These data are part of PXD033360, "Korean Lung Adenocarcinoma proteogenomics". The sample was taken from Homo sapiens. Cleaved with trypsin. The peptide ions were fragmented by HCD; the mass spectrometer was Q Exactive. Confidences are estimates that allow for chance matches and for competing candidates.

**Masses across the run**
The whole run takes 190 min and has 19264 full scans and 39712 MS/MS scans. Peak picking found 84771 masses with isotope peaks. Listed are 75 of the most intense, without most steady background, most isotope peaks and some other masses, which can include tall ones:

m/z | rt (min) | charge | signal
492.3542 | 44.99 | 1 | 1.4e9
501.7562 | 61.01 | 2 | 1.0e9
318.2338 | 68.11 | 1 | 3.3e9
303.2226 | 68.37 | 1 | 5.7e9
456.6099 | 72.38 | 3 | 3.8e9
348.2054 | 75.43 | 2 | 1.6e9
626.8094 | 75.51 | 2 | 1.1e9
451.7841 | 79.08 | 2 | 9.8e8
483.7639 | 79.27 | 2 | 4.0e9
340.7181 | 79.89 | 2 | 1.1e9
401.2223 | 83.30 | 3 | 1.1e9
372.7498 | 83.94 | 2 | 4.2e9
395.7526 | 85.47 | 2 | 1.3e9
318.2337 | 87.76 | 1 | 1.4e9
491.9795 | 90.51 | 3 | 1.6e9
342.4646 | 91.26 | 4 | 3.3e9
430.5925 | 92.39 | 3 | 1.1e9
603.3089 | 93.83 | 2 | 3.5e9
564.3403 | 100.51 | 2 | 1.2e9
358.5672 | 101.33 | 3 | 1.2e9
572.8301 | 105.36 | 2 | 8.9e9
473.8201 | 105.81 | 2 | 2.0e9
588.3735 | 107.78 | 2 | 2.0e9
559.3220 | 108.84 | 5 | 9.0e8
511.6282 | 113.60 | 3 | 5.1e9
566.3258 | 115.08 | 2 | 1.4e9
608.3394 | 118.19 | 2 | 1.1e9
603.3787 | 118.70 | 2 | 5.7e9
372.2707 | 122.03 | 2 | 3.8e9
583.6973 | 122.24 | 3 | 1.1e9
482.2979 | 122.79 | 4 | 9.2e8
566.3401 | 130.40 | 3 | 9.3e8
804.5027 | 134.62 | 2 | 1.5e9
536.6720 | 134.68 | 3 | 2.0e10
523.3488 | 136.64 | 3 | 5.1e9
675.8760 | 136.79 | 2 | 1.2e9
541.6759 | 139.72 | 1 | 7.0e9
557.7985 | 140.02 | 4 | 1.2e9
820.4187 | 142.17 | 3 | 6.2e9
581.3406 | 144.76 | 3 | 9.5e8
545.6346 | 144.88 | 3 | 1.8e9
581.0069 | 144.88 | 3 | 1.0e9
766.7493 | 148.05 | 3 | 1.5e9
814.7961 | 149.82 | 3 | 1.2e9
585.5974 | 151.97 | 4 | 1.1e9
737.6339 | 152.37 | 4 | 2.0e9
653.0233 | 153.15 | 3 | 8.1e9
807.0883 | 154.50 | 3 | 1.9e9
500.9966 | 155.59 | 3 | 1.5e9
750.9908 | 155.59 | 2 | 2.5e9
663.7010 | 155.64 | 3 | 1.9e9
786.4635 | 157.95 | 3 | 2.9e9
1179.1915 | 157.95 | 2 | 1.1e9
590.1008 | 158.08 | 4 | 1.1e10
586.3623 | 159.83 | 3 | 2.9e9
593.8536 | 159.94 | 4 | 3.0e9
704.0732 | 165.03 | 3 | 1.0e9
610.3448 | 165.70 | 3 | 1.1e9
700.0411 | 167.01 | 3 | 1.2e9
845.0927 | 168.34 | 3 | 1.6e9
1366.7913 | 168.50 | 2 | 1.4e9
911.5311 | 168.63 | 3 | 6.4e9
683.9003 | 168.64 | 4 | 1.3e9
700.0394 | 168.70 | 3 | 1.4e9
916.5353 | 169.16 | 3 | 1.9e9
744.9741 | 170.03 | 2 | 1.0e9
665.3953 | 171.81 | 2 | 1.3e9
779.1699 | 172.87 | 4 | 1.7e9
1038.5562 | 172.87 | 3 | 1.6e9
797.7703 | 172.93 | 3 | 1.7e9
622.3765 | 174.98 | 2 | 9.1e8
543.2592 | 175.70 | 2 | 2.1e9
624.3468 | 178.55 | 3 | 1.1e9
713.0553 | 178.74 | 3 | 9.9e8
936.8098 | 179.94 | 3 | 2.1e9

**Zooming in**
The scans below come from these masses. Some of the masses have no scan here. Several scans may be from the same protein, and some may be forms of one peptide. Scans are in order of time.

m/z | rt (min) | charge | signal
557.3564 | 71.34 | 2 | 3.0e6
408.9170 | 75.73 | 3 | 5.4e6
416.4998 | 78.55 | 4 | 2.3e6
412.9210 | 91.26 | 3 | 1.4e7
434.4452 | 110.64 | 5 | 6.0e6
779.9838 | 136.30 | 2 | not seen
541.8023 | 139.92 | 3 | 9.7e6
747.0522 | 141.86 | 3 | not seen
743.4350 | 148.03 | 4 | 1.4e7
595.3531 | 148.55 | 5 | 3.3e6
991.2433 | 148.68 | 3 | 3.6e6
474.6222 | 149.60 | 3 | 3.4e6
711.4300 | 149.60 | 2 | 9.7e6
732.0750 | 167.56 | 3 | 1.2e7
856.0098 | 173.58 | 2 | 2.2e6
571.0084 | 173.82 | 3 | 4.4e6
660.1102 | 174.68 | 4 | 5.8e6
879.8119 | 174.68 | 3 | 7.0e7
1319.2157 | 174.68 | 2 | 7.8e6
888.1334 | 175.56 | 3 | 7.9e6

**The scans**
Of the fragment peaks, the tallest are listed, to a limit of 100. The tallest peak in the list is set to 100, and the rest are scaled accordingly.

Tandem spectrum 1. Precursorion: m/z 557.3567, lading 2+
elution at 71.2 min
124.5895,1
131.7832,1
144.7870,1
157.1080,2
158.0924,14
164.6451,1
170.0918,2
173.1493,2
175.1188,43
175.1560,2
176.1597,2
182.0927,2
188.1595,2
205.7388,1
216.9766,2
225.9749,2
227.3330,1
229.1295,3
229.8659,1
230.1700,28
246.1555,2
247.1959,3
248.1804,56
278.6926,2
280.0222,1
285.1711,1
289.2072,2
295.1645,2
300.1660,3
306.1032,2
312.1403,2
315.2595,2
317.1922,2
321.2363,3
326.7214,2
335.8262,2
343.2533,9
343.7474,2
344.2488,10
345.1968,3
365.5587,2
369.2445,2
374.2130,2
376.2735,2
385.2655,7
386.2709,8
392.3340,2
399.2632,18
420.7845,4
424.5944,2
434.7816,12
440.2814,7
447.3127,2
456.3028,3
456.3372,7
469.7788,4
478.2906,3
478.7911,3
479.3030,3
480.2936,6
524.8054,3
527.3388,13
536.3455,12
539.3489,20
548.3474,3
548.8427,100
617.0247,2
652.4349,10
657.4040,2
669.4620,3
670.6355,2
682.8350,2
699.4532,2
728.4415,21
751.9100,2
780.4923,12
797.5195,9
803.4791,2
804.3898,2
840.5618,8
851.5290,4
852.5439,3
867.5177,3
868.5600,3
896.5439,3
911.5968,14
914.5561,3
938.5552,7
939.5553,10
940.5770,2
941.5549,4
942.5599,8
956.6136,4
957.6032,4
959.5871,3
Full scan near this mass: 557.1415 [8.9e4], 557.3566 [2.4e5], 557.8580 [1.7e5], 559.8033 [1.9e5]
Leading candidate: [TMT6plex]-RAVLQAAR (prob. 0.95)
Labelled peaks:
mz,ion
157.1080,y1-H2O
158.0924,y1-NH3
175.1188,y1
229.1295,y2-NH3
230.1700,tag ion
246.1555,y2
300.1660,y3-NH3
317.1922,y3
326.7214,b4-NH3++
386.2709,b1
399.2632,b5++
434.7816,b6++
440.2814,b2-NH3
539.3489,b3-NH3
548.3474,precursor-H2O++
548.8427,precursor-NH3++
652.4349,b4-NH3
657.4040,y6
669.4620,b4
728.4415,y7
780.4923,b5-NH3
797.5195,b5
840.5618,a6
851.5290,b6-NH3
868.5600,b6

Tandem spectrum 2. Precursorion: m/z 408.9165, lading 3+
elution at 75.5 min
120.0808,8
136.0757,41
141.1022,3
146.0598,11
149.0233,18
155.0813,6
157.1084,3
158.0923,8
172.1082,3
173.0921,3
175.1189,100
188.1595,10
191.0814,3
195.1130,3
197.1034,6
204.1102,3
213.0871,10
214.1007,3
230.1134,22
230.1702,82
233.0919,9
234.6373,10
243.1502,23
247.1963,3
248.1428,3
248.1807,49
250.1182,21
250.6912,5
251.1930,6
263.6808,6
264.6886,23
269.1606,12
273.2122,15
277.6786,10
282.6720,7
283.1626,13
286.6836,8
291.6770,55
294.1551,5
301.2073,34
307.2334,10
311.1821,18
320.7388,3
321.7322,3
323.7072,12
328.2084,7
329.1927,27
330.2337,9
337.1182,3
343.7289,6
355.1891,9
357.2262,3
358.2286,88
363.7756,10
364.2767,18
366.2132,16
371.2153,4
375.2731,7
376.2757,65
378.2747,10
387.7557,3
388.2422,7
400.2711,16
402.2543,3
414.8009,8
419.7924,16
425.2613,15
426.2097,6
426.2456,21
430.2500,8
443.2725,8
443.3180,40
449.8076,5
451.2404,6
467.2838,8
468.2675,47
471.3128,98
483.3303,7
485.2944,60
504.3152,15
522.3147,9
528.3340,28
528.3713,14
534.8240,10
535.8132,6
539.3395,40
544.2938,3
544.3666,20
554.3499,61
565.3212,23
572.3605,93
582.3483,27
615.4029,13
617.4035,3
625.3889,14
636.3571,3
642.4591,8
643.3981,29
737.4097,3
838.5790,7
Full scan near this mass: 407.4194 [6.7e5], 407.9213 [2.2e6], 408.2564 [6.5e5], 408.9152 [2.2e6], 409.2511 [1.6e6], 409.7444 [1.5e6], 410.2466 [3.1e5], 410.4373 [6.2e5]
Leading candidate: [TMT6plex]-AGLTAPPGRR (prob. 0.99)
Labelled peaks:
mz,ion
155.0813,int PG
157.1084,y1-H2O
158.0923,y1-NH3
173.0921,int TA
175.1189,y1
195.1130,int PP
230.1702,tag ion
234.6373,y4-NH3++
243.1502,y4++
273.2122,a1
283.1626,y5-NH3++
291.6770,y5++
301.2073,b1
311.1821,int PGR
330.2337,a2
358.2286,b2
371.2153,y3-NH3
388.2422,y3
443.3180,a3
467.2838,y4-H2O
468.2675,y4-NH3
471.3128,b3
485.2944,y4
544.3666,a4
554.3499,b4-H2O
565.3212,y5-NH3
572.3605,b4
582.3483,y5
615.4029,a5
625.3889,b5-H2O
636.3571,y6-NH3
643.3981,b5
737.4097,y7-NH3

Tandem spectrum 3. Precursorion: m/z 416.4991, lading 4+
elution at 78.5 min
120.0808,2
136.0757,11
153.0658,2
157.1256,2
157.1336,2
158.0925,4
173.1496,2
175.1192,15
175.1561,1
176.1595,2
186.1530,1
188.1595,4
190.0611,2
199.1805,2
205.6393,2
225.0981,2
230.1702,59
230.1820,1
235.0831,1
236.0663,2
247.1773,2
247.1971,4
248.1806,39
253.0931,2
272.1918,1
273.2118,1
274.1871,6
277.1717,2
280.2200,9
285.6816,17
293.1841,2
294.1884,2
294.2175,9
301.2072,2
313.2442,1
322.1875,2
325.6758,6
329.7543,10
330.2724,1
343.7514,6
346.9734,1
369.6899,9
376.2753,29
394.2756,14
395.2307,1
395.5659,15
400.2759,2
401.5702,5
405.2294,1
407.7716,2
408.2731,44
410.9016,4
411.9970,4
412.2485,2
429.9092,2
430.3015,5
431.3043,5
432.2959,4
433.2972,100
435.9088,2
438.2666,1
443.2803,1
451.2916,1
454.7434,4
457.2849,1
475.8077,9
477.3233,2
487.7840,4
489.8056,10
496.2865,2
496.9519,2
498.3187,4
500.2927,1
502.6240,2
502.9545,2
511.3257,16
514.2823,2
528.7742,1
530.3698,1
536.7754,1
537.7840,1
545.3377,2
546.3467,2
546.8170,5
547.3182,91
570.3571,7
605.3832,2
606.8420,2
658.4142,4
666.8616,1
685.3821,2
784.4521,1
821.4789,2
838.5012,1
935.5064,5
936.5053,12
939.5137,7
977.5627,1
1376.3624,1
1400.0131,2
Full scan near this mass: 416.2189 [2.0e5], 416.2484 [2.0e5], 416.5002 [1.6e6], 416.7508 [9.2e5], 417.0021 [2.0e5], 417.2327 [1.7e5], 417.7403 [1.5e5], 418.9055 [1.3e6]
Leading candidate: [TMT6plex]-K[TMT6plex]VEYDHGK[TMT6plex] (prob. 0.99)
Labelled peaks:
mz,ion
136.0757,imm(Y)
225.0981,int DH-CO
230.1702,tag ion
253.0931,int DH
277.1717,y3-NH3++
285.6816,y3++
294.2175,b1++
343.7514,b2++
376.2753,y1
408.2731,b3++
410.9016,b6+++
411.9970,precursor-H2O++++
412.2485,precursor-H2O++++ iso1
429.9092,b7+++
433.2972,y2
489.8056,b4++
547.3182,b5++
570.3571,y3
606.8420,b6-H2O++
685.3821,y4

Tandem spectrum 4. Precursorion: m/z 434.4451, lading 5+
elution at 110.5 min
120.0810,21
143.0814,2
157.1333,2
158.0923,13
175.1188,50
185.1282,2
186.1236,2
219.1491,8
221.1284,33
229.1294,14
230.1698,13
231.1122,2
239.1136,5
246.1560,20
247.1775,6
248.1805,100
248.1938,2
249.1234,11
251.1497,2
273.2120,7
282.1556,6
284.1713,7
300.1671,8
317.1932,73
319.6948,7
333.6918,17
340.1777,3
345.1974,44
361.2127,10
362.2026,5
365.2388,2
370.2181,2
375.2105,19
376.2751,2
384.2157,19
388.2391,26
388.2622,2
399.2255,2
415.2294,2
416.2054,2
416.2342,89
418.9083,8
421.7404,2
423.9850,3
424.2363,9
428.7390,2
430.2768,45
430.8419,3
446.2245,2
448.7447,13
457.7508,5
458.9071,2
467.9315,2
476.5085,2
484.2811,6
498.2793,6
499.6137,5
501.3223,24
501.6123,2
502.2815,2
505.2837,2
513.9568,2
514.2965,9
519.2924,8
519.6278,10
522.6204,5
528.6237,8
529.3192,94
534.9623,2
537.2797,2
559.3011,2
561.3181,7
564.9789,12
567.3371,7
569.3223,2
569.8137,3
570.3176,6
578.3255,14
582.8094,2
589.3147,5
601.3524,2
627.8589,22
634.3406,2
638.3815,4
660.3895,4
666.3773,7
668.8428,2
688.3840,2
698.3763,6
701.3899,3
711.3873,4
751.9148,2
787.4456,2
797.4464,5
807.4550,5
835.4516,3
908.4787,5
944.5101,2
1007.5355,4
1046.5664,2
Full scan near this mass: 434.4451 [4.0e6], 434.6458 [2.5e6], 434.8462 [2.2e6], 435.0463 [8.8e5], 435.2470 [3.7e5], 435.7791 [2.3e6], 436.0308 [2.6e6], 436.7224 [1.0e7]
Leading candidate: unknown

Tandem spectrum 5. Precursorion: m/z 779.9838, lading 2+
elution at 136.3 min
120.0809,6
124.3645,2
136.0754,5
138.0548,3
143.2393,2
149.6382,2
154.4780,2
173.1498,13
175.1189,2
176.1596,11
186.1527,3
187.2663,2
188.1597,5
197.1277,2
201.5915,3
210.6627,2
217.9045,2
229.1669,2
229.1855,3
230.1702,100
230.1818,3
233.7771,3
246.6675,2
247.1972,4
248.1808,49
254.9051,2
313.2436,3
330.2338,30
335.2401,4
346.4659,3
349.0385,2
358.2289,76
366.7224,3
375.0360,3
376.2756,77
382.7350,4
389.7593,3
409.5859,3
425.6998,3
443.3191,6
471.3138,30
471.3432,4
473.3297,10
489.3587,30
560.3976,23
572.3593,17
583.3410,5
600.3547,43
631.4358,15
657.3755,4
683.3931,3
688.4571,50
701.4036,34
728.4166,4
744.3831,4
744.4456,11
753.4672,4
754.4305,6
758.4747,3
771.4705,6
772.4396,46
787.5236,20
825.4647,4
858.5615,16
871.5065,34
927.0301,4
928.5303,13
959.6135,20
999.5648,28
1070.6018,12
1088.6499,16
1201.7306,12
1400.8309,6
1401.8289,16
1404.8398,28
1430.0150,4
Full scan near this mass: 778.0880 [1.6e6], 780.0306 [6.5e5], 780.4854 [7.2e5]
Leading candidate: [TMT6plex]-QLETAVGAAIK[TMT6plex] (prob. 0.99)
Labelled peaks:
mz,ion
230.1702,tag ion
330.2338,a1
358.2289,b1
376.2756,y1
443.3191,a2
471.3138,b2
489.3587,y2
560.3976,y3
572.3593,a3
600.3547,b3
631.4358,y4
683.3931,b4-H2O
688.4571,y5
701.4036,b4
744.4456,a5
754.4305,b5-H2O
771.4705,precursor-NH3++
772.4396,b5
787.5236,y6
858.5615,y7
871.5065,b6
928.5303,b7
959.6135,y8
999.5648,b8
1070.6018,b9
1088.6499,y9
1201.7306,y10

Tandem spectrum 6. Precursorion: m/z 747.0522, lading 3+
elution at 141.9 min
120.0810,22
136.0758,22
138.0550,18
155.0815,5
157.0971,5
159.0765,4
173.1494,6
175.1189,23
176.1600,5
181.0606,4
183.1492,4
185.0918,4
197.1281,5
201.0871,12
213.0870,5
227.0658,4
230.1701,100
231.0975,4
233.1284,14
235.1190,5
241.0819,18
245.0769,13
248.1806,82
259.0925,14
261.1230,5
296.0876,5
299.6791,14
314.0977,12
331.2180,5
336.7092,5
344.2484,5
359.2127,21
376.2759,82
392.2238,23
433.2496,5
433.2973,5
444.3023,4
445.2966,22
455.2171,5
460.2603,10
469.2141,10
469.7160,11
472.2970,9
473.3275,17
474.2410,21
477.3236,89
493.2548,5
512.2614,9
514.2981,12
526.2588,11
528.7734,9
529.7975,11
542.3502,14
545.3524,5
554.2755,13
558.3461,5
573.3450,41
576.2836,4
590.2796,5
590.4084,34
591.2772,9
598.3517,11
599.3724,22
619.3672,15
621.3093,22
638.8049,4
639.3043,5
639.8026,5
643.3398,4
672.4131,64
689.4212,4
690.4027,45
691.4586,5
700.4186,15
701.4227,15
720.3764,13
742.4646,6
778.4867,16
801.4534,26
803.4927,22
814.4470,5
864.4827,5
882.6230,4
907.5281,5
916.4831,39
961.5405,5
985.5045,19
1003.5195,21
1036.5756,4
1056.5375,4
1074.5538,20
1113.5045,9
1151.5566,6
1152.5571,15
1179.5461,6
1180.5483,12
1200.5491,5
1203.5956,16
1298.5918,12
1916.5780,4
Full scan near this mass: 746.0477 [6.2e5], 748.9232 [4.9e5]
Leading candidate: [TMT6plex]-ETLVEDSAEEESTLTK[TMT6plex] (prob. 0.90)
Labelled peaks:
mz,ion
230.1701,tag ion
331.2180,a1
359.2127,b1
376.2759,y1
460.2603,b2
477.3236,y2
545.3524,a3
573.3450,b3
590.4084,y3
672.4131,b4
691.4586,y4
778.4867,y5
801.4534,b5
907.5281,y6
916.4831,b6
985.5045,b7-H2O
1003.5195,b7
1036.5756,y7
1056.5375,b8-H2O
1074.5538,b8
1203.5956,b9

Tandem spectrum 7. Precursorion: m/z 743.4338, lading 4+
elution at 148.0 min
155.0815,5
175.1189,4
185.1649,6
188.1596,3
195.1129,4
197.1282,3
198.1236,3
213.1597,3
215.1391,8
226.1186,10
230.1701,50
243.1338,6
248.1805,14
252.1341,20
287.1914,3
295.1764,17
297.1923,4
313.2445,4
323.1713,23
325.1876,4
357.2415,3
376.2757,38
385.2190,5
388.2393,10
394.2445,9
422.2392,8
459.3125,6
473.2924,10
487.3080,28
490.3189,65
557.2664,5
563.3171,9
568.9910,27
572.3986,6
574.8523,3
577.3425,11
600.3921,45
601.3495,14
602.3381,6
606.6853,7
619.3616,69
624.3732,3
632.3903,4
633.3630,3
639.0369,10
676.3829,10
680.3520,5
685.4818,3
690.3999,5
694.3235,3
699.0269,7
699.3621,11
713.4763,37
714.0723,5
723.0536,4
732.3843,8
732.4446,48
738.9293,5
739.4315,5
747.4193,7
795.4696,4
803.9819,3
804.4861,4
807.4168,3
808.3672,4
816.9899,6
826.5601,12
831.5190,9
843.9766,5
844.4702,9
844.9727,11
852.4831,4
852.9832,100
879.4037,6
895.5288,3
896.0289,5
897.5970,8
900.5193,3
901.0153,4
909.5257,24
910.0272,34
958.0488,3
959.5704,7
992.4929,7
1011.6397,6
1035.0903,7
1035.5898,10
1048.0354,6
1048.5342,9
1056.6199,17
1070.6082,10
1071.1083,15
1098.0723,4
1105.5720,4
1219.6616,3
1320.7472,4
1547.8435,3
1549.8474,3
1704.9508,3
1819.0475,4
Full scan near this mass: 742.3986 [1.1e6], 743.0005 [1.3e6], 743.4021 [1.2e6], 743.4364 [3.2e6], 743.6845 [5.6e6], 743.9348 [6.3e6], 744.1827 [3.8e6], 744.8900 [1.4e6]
Leading candidate: [TMT6plex]-GTVIIIANHGDRIDIPPGAVLENK[TMT6plex] (prob. 0.99)
Labelled peaks:
mz,ion
155.0815,int PG
185.1649,int VI-CO
195.1129,int PP
213.1597,int VI
215.1391,int LE-CO
226.1186,int PGA
230.1701,tag ion
243.1338,int LE
252.1341,int PPG
287.1914,b1
323.1713,int PPGA
325.1876,int PGAV
376.2757,y1
385.2190,int DRI
388.2393,b2
422.2392,int PPGAV
459.3125,a3
473.2924,y2-NH3
487.3080,b3
490.3189,y2
568.9910,b14+++
572.3986,a4
574.8523,b9++
577.3425,y9++
600.3921,b4
601.3495,y3-H2O
602.3381,y3-NH3
606.6853,b15+++
619.3616,y3
639.0369,b16+++
685.4818,a5
690.3999,b18+++
713.4763,b5
714.0723,b19+++
732.4446,y4
738.9293,b12++
739.4315,y12-NH3++
795.4696,b13++
816.9899,y13-H2O++
826.5601,b6
831.5190,y5
843.9766,b14-H2O++
844.4702,b14-NH3++
844.9727,b14-NH3++ iso1
852.9832,b14++
897.5970,b7
900.5193,b15-H2O++
901.0153,b15-NH3++
909.5257,b15++
910.0272,b15++ iso1
958.0488,b16++
959.5704,y7
1011.6397,b8
1035.0903,b18++
1035.5898,b18++ iso1
1056.6199,y8
1070.6082,b19++
1071.1083,b19++ iso1
1320.7472,b11
1704.9508,b14

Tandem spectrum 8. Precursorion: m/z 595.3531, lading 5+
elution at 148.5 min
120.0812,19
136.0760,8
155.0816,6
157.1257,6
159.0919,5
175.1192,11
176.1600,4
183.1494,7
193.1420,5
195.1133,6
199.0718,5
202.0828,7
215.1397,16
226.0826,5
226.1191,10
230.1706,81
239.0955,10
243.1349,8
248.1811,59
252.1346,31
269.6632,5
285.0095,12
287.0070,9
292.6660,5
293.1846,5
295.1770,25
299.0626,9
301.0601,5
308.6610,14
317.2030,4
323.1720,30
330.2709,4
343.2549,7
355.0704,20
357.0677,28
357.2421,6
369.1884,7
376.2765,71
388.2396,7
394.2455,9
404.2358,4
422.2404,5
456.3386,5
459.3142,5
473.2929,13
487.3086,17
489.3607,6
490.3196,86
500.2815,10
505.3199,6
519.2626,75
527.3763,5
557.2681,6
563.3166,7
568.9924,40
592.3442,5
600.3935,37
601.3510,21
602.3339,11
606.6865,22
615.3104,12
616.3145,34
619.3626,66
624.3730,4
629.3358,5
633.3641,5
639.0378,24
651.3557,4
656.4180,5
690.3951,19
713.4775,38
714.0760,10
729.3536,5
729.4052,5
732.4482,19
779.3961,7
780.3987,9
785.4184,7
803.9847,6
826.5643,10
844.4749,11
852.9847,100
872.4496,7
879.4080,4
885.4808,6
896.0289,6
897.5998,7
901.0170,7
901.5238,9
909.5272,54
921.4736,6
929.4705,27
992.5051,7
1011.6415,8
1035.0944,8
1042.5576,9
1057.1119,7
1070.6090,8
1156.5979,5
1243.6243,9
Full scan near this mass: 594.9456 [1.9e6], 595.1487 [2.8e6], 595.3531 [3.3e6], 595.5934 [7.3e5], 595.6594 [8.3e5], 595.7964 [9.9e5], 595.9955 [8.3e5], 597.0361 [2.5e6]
Leading candidate: [TMT6plex]-GTVIIIANHGDRIDIPPGAVLENK[TMT6plex] picked at isotope +2 (prob. 0.90)
Labelled peaks:
mz,ion
155.0816,int PG
195.1133,int PP
215.1397,int LE-CO
226.1191,int PGA
230.1706,tag ion
243.1349,int LE
252.1346,int PPG
323.1720,int PPGA
376.2765,y1
388.2396,b2
422.2404,int PPGAV
459.3142,a3
473.2929,y2-NH3
487.3086,b3
490.3196,y2
568.9924,b14+++
600.3935,b4
601.3510,y3-H2O
602.3339,y3-NH3
606.6865,b15+++
619.3626,y3
639.0378,b16+++
690.3951,b18+++
713.4775,b5
714.0760,b19+++
732.4482,y4
826.5643,b6
844.4749,b14-NH3++
852.9847,b14++
897.5998,b7
901.0170,b15-NH3++
901.5238,b15-NH3++ iso1
909.5272,b15++
1011.6415,b8
1035.0944,b18++
1070.6090,b19++

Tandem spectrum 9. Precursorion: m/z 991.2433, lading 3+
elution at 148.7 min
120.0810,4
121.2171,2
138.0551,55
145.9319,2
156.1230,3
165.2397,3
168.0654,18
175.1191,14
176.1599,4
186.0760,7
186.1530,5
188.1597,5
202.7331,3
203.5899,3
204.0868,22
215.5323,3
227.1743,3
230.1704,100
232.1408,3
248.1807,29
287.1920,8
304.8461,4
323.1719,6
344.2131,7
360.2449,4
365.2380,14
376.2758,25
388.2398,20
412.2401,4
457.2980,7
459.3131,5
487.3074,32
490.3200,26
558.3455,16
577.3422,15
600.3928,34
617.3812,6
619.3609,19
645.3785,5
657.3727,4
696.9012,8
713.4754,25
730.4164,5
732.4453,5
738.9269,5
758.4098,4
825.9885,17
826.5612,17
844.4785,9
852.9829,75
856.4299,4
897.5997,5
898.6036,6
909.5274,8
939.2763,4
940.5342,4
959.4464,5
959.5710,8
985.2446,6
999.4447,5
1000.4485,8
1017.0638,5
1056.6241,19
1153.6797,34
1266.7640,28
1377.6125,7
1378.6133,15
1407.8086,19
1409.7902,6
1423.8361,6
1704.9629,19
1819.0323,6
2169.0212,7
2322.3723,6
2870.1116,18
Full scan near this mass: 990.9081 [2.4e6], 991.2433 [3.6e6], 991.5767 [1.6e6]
Leading candidate: [TMT6plex]-GTVIIIANHGDRIDIPPGAVLENK[TMT6plex] picked at isotope +1 (prob. 0.99)
Labelled peaks:
mz,ion
227.1743,int II
230.1704,tag ion
287.1920,b1
323.1719,int PPGA
360.2449,a2
376.2758,y1
388.2398,b2
459.3131,a3
487.3074,b3
490.3200,y2
577.3422,y9++
600.3928,b4
619.3609,y3
713.4754,b5
730.4164,b12-NH3++
732.4453,y4
738.9269,b12++
825.9885,y13++
826.5612,b6
844.4785,b14-NH3++
852.9829,b14++
897.5997,b7
898.6036,b7 iso1
909.5274,b15++
959.5710,y7
1056.6241,y8
1153.6797,y9
1266.7640,y10
1704.9629,b14

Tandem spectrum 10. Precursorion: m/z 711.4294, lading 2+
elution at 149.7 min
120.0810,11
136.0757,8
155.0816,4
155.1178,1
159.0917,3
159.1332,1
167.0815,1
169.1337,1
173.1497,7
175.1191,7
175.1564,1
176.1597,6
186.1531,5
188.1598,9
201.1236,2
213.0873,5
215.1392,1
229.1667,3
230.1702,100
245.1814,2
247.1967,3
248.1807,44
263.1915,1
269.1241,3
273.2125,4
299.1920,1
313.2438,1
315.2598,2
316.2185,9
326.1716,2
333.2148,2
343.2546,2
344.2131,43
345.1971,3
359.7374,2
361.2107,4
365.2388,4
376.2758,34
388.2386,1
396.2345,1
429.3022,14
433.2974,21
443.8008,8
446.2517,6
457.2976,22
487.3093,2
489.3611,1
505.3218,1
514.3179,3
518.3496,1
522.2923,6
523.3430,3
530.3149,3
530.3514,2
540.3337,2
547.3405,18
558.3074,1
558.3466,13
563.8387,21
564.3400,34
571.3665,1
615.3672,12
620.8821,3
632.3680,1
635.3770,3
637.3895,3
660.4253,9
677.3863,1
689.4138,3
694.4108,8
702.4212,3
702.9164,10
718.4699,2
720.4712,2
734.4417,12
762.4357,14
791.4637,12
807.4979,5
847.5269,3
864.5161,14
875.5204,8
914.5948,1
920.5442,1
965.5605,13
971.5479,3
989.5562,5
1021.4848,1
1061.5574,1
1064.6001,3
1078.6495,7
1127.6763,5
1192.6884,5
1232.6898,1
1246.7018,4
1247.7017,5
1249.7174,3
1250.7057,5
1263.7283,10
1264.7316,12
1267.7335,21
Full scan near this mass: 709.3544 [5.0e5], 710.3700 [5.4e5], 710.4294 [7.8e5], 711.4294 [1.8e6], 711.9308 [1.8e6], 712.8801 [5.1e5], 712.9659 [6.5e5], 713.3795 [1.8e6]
Leading candidate: [TMT6plex]-NLTGFLNGK[TMT6plex] (prob. 0.99)
Labelled peaks:
mz,ion
120.0810,imm(F)
230.1702,tag ion
316.2185,a1
344.2131,b1
376.2758,y1
429.3022,a2
433.2974,y2
457.2976,b2
530.3149,y3-NH3
530.3514,a3
540.3337,b3-H2O
547.3405,y3
558.3466,b3
615.3672,b4
660.4253,y4
702.4212,precursor-H2O++
702.9164,precursor-NH3++
734.4417,a5
762.4357,b5
807.4979,y5
847.5269,a6
864.5161,y6
875.5204,b6
965.5605,y7
971.5479,b7-H2O
989.5562,b7
1078.6495,y8

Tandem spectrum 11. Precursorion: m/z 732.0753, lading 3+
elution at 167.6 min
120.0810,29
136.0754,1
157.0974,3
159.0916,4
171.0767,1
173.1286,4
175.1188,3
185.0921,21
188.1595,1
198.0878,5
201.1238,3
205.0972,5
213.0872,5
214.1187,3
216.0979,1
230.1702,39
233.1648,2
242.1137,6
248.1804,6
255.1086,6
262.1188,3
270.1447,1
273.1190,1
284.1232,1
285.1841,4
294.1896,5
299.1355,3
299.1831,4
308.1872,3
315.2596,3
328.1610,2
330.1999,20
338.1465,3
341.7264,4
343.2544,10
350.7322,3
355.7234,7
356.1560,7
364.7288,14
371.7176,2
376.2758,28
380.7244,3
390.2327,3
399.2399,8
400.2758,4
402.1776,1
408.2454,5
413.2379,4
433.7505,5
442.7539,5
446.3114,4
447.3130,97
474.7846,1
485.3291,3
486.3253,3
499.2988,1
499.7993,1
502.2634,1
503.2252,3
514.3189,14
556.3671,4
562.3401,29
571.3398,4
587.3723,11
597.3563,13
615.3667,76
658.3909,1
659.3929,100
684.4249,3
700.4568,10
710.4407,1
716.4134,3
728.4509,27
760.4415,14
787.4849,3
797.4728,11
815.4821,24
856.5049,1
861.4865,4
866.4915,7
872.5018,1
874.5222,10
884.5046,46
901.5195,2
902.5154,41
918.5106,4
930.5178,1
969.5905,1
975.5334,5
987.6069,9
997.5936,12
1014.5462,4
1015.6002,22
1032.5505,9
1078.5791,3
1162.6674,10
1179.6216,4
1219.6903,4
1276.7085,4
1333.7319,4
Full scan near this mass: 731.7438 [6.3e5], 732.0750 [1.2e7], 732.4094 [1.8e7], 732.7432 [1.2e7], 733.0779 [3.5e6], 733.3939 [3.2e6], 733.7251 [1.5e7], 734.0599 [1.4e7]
Leading candidate: [TMT6plex]-LGNTISSLFGGGTTPDAK[TMT6plex] (prob. 0.99)
Labelled peaks:
mz,ion
120.0810,imm(F)
173.1286,int IS-CO
185.0921,int PD-CO
198.0878,int NT-H2O
201.1238,int IS
205.0972,int FG
213.0872,int PD
216.0979,int NT
230.1702,tag ion
255.1086,int GNT-H2O
262.1188,int FGG
273.1190,int GNT
284.1232,int PDA
315.2596,a1
330.1999,y4++
343.2544,b1
371.7176,y5-H2O++
376.2758,y1
380.7244,y5++
400.2758,b2
447.3130,y2
486.3253,a3
514.3189,b3
562.3401,y3
587.3723,a4
597.3563,b4-H2O
615.3667,b4
659.3929,y4
700.4568,a5
710.4407,b5-H2O
728.4509,b5
760.4415,y5
787.4849,a6
797.4728,b6-H2O
815.4821,b6
861.4865,y6
874.5222,a7
884.5046,b7-H2O
902.5154,b7
918.5106,y7
975.5334,y8
987.6069,a8
997.5936,b8-H2O
1014.5462,y9-H2O
1015.6002,b8
1032.5505,y9
1162.6674,b9
1179.6216,y10
1219.6903,b10
1276.7085,b11
1333.7319,b12

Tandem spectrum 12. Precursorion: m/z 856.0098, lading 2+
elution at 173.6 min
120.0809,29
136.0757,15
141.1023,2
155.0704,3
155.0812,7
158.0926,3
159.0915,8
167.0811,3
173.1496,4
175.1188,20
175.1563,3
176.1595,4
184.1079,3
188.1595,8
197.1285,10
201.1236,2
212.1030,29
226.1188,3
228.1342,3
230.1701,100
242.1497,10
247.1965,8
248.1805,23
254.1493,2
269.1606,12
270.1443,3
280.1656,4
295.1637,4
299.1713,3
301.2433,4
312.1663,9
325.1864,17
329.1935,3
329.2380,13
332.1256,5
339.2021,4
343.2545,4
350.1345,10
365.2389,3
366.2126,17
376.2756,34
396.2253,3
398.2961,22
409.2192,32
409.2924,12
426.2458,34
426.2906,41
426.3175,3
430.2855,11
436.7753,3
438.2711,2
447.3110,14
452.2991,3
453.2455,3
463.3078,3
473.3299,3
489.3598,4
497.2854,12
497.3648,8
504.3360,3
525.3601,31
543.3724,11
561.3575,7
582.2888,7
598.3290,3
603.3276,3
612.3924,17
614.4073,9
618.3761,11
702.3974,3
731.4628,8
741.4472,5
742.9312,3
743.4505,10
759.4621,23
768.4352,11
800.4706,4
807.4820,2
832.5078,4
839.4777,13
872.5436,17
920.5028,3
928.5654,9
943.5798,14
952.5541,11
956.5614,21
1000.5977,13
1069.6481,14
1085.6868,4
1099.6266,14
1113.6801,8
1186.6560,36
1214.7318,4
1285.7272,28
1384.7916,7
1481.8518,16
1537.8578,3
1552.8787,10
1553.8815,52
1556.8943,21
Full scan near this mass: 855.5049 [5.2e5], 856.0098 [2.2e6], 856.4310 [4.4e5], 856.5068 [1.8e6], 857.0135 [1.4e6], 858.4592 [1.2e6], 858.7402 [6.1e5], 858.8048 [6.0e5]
Leading candidate: [TMT6plex]-PVVSFIAGLTAPPGR (prob. 0.99)
Labelled peaks:
mz,ion
120.0809,imm(F)
155.0812,int PG
158.0926,y1-NH3
175.1188,y1
230.1701,tag ion
242.1497,int IAG
270.1443,int TAP
312.1663,y3-NH3
329.1935,y3
398.2961,a2
409.2192,y4-NH3
426.2458,y4
426.2906,b2
497.2854,y5
497.3648,a3
525.3601,b3
598.3290,y6
612.3924,b4
731.4628,a5
741.4472,b5-H2O
759.4621,b5
768.4352,y8
839.4777,y9
872.5436,b6
943.5798,b7
952.5541,y10
1000.5977,b8
1085.6868,a9
1099.6266,y11
1113.6801,b9
1186.6560,y12
1214.7318,b10
1285.7272,y13
1384.7916,y14

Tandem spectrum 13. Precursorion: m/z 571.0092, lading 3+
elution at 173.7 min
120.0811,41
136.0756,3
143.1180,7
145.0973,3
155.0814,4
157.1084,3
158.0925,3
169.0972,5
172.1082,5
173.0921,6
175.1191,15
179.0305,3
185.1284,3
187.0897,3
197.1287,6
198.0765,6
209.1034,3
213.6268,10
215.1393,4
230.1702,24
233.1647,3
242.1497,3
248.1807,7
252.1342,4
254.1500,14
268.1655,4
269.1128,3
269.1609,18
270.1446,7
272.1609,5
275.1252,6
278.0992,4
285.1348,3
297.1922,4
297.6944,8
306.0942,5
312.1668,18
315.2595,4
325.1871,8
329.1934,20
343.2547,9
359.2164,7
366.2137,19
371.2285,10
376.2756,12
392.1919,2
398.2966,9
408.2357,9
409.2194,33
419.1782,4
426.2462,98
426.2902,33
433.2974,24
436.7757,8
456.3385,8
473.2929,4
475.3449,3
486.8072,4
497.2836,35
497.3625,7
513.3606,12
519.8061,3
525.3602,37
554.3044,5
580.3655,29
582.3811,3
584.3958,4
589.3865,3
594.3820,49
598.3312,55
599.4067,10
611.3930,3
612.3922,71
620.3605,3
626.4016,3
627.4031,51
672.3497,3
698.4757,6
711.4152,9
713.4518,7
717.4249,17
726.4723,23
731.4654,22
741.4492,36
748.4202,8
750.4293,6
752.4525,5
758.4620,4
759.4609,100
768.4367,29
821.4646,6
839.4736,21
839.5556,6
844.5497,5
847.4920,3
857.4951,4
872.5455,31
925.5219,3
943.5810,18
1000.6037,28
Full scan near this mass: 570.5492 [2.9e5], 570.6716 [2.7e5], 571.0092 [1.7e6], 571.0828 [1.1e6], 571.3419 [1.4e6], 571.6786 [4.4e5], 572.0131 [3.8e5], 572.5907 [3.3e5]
Same neutral mass as scan 12, in a different charge state and at about the same time. The peaks in common include that scan's b8, y1, y3, y4, y5, y6, y8 and y9.
Leading candidate: [TMT6plex]-PVVSFIAGLTAPPGR (prob. 0.99)
Labelled peaks:
mz,ion
120.0811,imm(F)
145.0973,int TA-CO
155.0814,int PG
157.1084,y1-H2O
158.0925,y1-NH3
169.0972,int AP
173.0921,int TA
175.1191,y1
185.1284,int IA
197.1287,int LT-H2O
213.6268,y4++
215.1393,int LT
230.1702,tag ion
242.1497,int IAG
252.1342,int PPG
254.1500,int GLT-H2O
270.1446,int TAP
272.1609,int GLT
312.1668,y3-NH3
329.1934,y3
398.2966,a2
408.2357,y4-H2O
409.2194,y4-NH3
426.2462,y4
426.2902,b2
497.2836,y5
497.3625,a3
525.3602,b3
584.3958,a4
594.3820,b4-H2O
598.3312,y6
612.3922,b4
711.4152,y7
731.4654,a5
741.4492,b5-H2O
750.4293,y8-H2O
759.4609,b5
768.4367,y8
821.4646,y9-H2O
839.4736,y9
844.5497,a6
872.5455,b6
943.5810,b7
1000.6037,b8

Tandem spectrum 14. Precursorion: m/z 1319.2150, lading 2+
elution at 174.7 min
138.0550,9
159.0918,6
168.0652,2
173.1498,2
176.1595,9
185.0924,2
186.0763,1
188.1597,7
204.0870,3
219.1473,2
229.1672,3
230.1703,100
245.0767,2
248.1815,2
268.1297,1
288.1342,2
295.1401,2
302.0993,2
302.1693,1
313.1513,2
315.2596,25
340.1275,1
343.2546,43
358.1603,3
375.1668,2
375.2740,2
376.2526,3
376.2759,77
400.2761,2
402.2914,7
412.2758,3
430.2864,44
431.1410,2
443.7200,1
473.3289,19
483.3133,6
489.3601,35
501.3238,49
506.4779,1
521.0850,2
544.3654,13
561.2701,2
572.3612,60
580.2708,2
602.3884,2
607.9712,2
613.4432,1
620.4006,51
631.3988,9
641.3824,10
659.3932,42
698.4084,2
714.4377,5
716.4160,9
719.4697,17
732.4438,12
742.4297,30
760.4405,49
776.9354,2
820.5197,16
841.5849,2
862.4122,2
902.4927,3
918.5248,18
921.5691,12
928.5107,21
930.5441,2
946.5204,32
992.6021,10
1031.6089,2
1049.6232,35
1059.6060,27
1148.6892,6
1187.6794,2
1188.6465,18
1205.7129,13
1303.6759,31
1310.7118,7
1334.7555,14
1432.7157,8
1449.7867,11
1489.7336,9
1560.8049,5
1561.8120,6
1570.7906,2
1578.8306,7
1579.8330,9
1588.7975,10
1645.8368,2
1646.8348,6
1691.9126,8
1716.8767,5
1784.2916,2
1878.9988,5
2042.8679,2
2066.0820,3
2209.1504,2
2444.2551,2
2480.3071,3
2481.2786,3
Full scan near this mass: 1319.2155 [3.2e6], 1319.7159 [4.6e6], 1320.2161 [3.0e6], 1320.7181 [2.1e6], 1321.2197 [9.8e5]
Leading candidate: [TMT6plex]-LSAASTWLEDEGVGATTVMLK[TMT6plex] (prob. 0.99)
Labelled peaks:
mz,ion
159.0918,imm(W)
230.1703,tag ion
245.0767,int ED
288.1342,int TW
302.0993,int DEG
302.1693,int TTV
315.2596,a1
343.2546,b1
358.1603,int LED
375.1668,int STW
376.2759,y1
402.2914,a2
412.2758,b2-H2O
430.2864,b2
431.1410,int EDEG
473.3289,a3
483.3133,b3-H2O
489.3601,y2
501.3238,b3
544.3654,a4
572.3612,b4
602.3884,y3-H2O
620.4006,y3
631.3988,a5
641.3824,b5-H2O
659.3932,b5
719.4697,y4
732.4438,a6
742.4297,b6-H2O
760.4405,b6
820.5197,y5
918.5248,a7
921.5691,y6
928.5107,b7-H2O
946.5204,b7
992.6021,y7
1031.6089,y8-H2O
1049.6232,y8
1059.6060,b8
1148.6892,y9
1188.6465,b9
1205.7129,y10
1303.6759,b10
1310.7118,precursor-NH3++
1334.7555,y11
1432.7157,b11
1449.7867,y12
1489.7336,b12
1560.8049,y13-H2O
1561.8120,y13-NH3
1570.7906,b13-H2O
1578.8306,y13
1579.8330,y13 iso1
1588.7975,b13
1645.8368,b14
1691.9126,y14
1716.8767,b15
2066.0820,y17

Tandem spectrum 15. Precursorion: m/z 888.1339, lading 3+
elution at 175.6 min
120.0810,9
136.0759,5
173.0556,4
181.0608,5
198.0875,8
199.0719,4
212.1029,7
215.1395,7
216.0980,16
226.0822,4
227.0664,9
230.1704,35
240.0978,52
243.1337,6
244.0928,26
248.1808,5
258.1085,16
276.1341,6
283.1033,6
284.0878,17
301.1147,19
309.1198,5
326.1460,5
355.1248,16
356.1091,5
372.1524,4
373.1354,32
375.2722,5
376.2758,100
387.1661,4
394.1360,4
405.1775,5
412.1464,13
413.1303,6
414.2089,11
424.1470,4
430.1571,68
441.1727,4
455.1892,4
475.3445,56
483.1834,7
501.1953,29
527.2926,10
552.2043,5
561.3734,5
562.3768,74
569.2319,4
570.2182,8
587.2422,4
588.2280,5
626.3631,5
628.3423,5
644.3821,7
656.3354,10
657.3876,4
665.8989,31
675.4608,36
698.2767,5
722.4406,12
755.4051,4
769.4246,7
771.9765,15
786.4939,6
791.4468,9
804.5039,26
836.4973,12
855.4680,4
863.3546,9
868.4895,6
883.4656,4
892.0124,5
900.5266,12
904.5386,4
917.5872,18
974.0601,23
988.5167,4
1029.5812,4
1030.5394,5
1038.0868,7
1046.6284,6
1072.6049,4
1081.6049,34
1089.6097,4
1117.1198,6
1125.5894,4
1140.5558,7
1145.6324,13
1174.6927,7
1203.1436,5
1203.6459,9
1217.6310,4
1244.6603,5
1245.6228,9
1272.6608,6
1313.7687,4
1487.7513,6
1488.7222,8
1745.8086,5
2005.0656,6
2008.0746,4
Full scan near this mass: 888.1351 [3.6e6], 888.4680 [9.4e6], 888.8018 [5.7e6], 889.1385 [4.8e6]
Leading candidate: [Acetyl]-SQDGASQFQEVIRQELELSVK[TMT6plex] (prob. 0.99)
Labelled peaks:
mz,ion
120.0810,imm(F)
173.0556,int DG
198.0875,int SQ-H2O
215.1395,int EL-CO
216.0980,int SQ
230.1704,tag ion
240.0978,b2-H2O
243.1337,int EL
244.0928,int QD
258.1085,b2
276.1341,int QF
301.1147,int QDG
355.1248,b3-H2O
356.1091,b3-NH3
372.1524,int QDGA
373.1354,b3
376.2758,y1
387.1661,int FQE-H2O
405.1775,int FQE
412.1464,b4-H2O
413.1303,b4-NH3
414.2089,int RQE
430.1571,b4
475.3445,y2
483.1834,b5-H2O
501.1953,b5
527.2926,int IRQE
562.3768,y3
570.2182,b6-H2O
588.2280,b6
657.3876,y9-NH3++
665.8989,y9++
675.4608,y4
698.2767,b7-H2O
722.4406,y10++
771.9765,y11++
786.4939,y5-H2O
804.5039,y5
836.4973,y12++
863.3546,b8
892.0124,y13-NH3++
900.5266,y13++
917.5872,y6
974.0601,y14++
1029.5812,y15-NH3++
1038.0868,y15++
1046.6284,y7
1072.6049,y16-H2O++
1081.6049,y16++
1117.1198,y17++
1145.6324,y18++
1174.6927,y8
1203.1436,y19++
1203.6459,y19++ iso1
1313.7687,y9-NH3
1488.7222,b13
1745.8086,b15

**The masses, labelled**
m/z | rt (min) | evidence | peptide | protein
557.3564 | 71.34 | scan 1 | [TMT6plex]-RAVLQAAR | HYOU1
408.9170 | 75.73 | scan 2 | [TMT6plex]-AGLTAPPGRR | SUCLG1
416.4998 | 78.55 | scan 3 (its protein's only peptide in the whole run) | [TMT6plex]-K[TMT6plex]VEYDHGK[TMT6plex] | CD109 (rests on one peptide)
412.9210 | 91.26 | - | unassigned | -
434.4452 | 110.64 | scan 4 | unassigned | -
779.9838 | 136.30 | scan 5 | [TMT6plex]-QLETAVGAAIK[TMT6plex] | UGP2
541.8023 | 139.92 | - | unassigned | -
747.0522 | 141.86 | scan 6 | [TMT6plex]-ETLVEDSAEEESTLTK[TMT6plex] | HYOU1
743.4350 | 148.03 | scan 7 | [TMT6plex]-GTVIIIANHGDRIDIPPGAVLENK[TMT6plex] | UGP2
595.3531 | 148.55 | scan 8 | [TMT6plex]-GTVIIIANHGDRIDIPPGAVLENK[TMT6plex] picked at isotope +2 | UGP2
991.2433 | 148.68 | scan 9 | [TMT6plex]-GTVIIIANHGDRIDIPPGAVLENK[TMT6plex] picked at isotope +1 | UGP2
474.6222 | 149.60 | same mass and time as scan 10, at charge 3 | [TMT6plex]-NLTGFLNGK[TMT6plex] | SRRM1
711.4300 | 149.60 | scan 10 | [TMT6plex]-NLTGFLNGK[TMT6plex] | SRRM1
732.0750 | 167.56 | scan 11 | [TMT6plex]-LGNTISSLFGGGTTPDAK[TMT6plex] | HYOU1
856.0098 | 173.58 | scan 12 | [TMT6plex]-PVVSFIAGLTAPPGR | SUCLG1
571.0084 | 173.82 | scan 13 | [TMT6plex]-PVVSFIAGLTAPPGR | SUCLG1
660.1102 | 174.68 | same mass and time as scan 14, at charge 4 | [TMT6plex]-LSAASTWLEDEGVGATTVMLK[TMT6plex] | HYOU1
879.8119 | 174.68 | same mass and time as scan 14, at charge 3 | [TMT6plex]-LSAASTWLEDEGVGATTVMLK[TMT6plex] | HYOU1
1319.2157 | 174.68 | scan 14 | [TMT6plex]-LSAASTWLEDEGVGATTVMLK[TMT6plex] | HYOU1
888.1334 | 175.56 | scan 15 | [Acetyl]-SQDGASQFQEVIRQELELSVK[TMT6plex] | UGP2

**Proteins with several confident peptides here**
- Scans 1, 6, 11 and 14: 4 peptides of Hypoxia up-regulated protein 1 (HYOU1, Q9Y4L1). These scans cover residues 186-193, 561-594 and 775-795 of its 999 residues.
- Scans 2, 12 and 13: 2 peptides of Succinate--CoA ligase [ADP/GDP-forming] subunit alpha, mitochondrial (SUCLG1, P53597). These scans cover residues 281-296 of its 346 residues.
- Scans 5, 7, 8, 9 and 15: 3 peptides of UTP--glucose-1-phosphate uridylyltransferase (UGP2, Q16851). These scans cover residues 13-33, 367-377 and 474-497 of its 508 residues.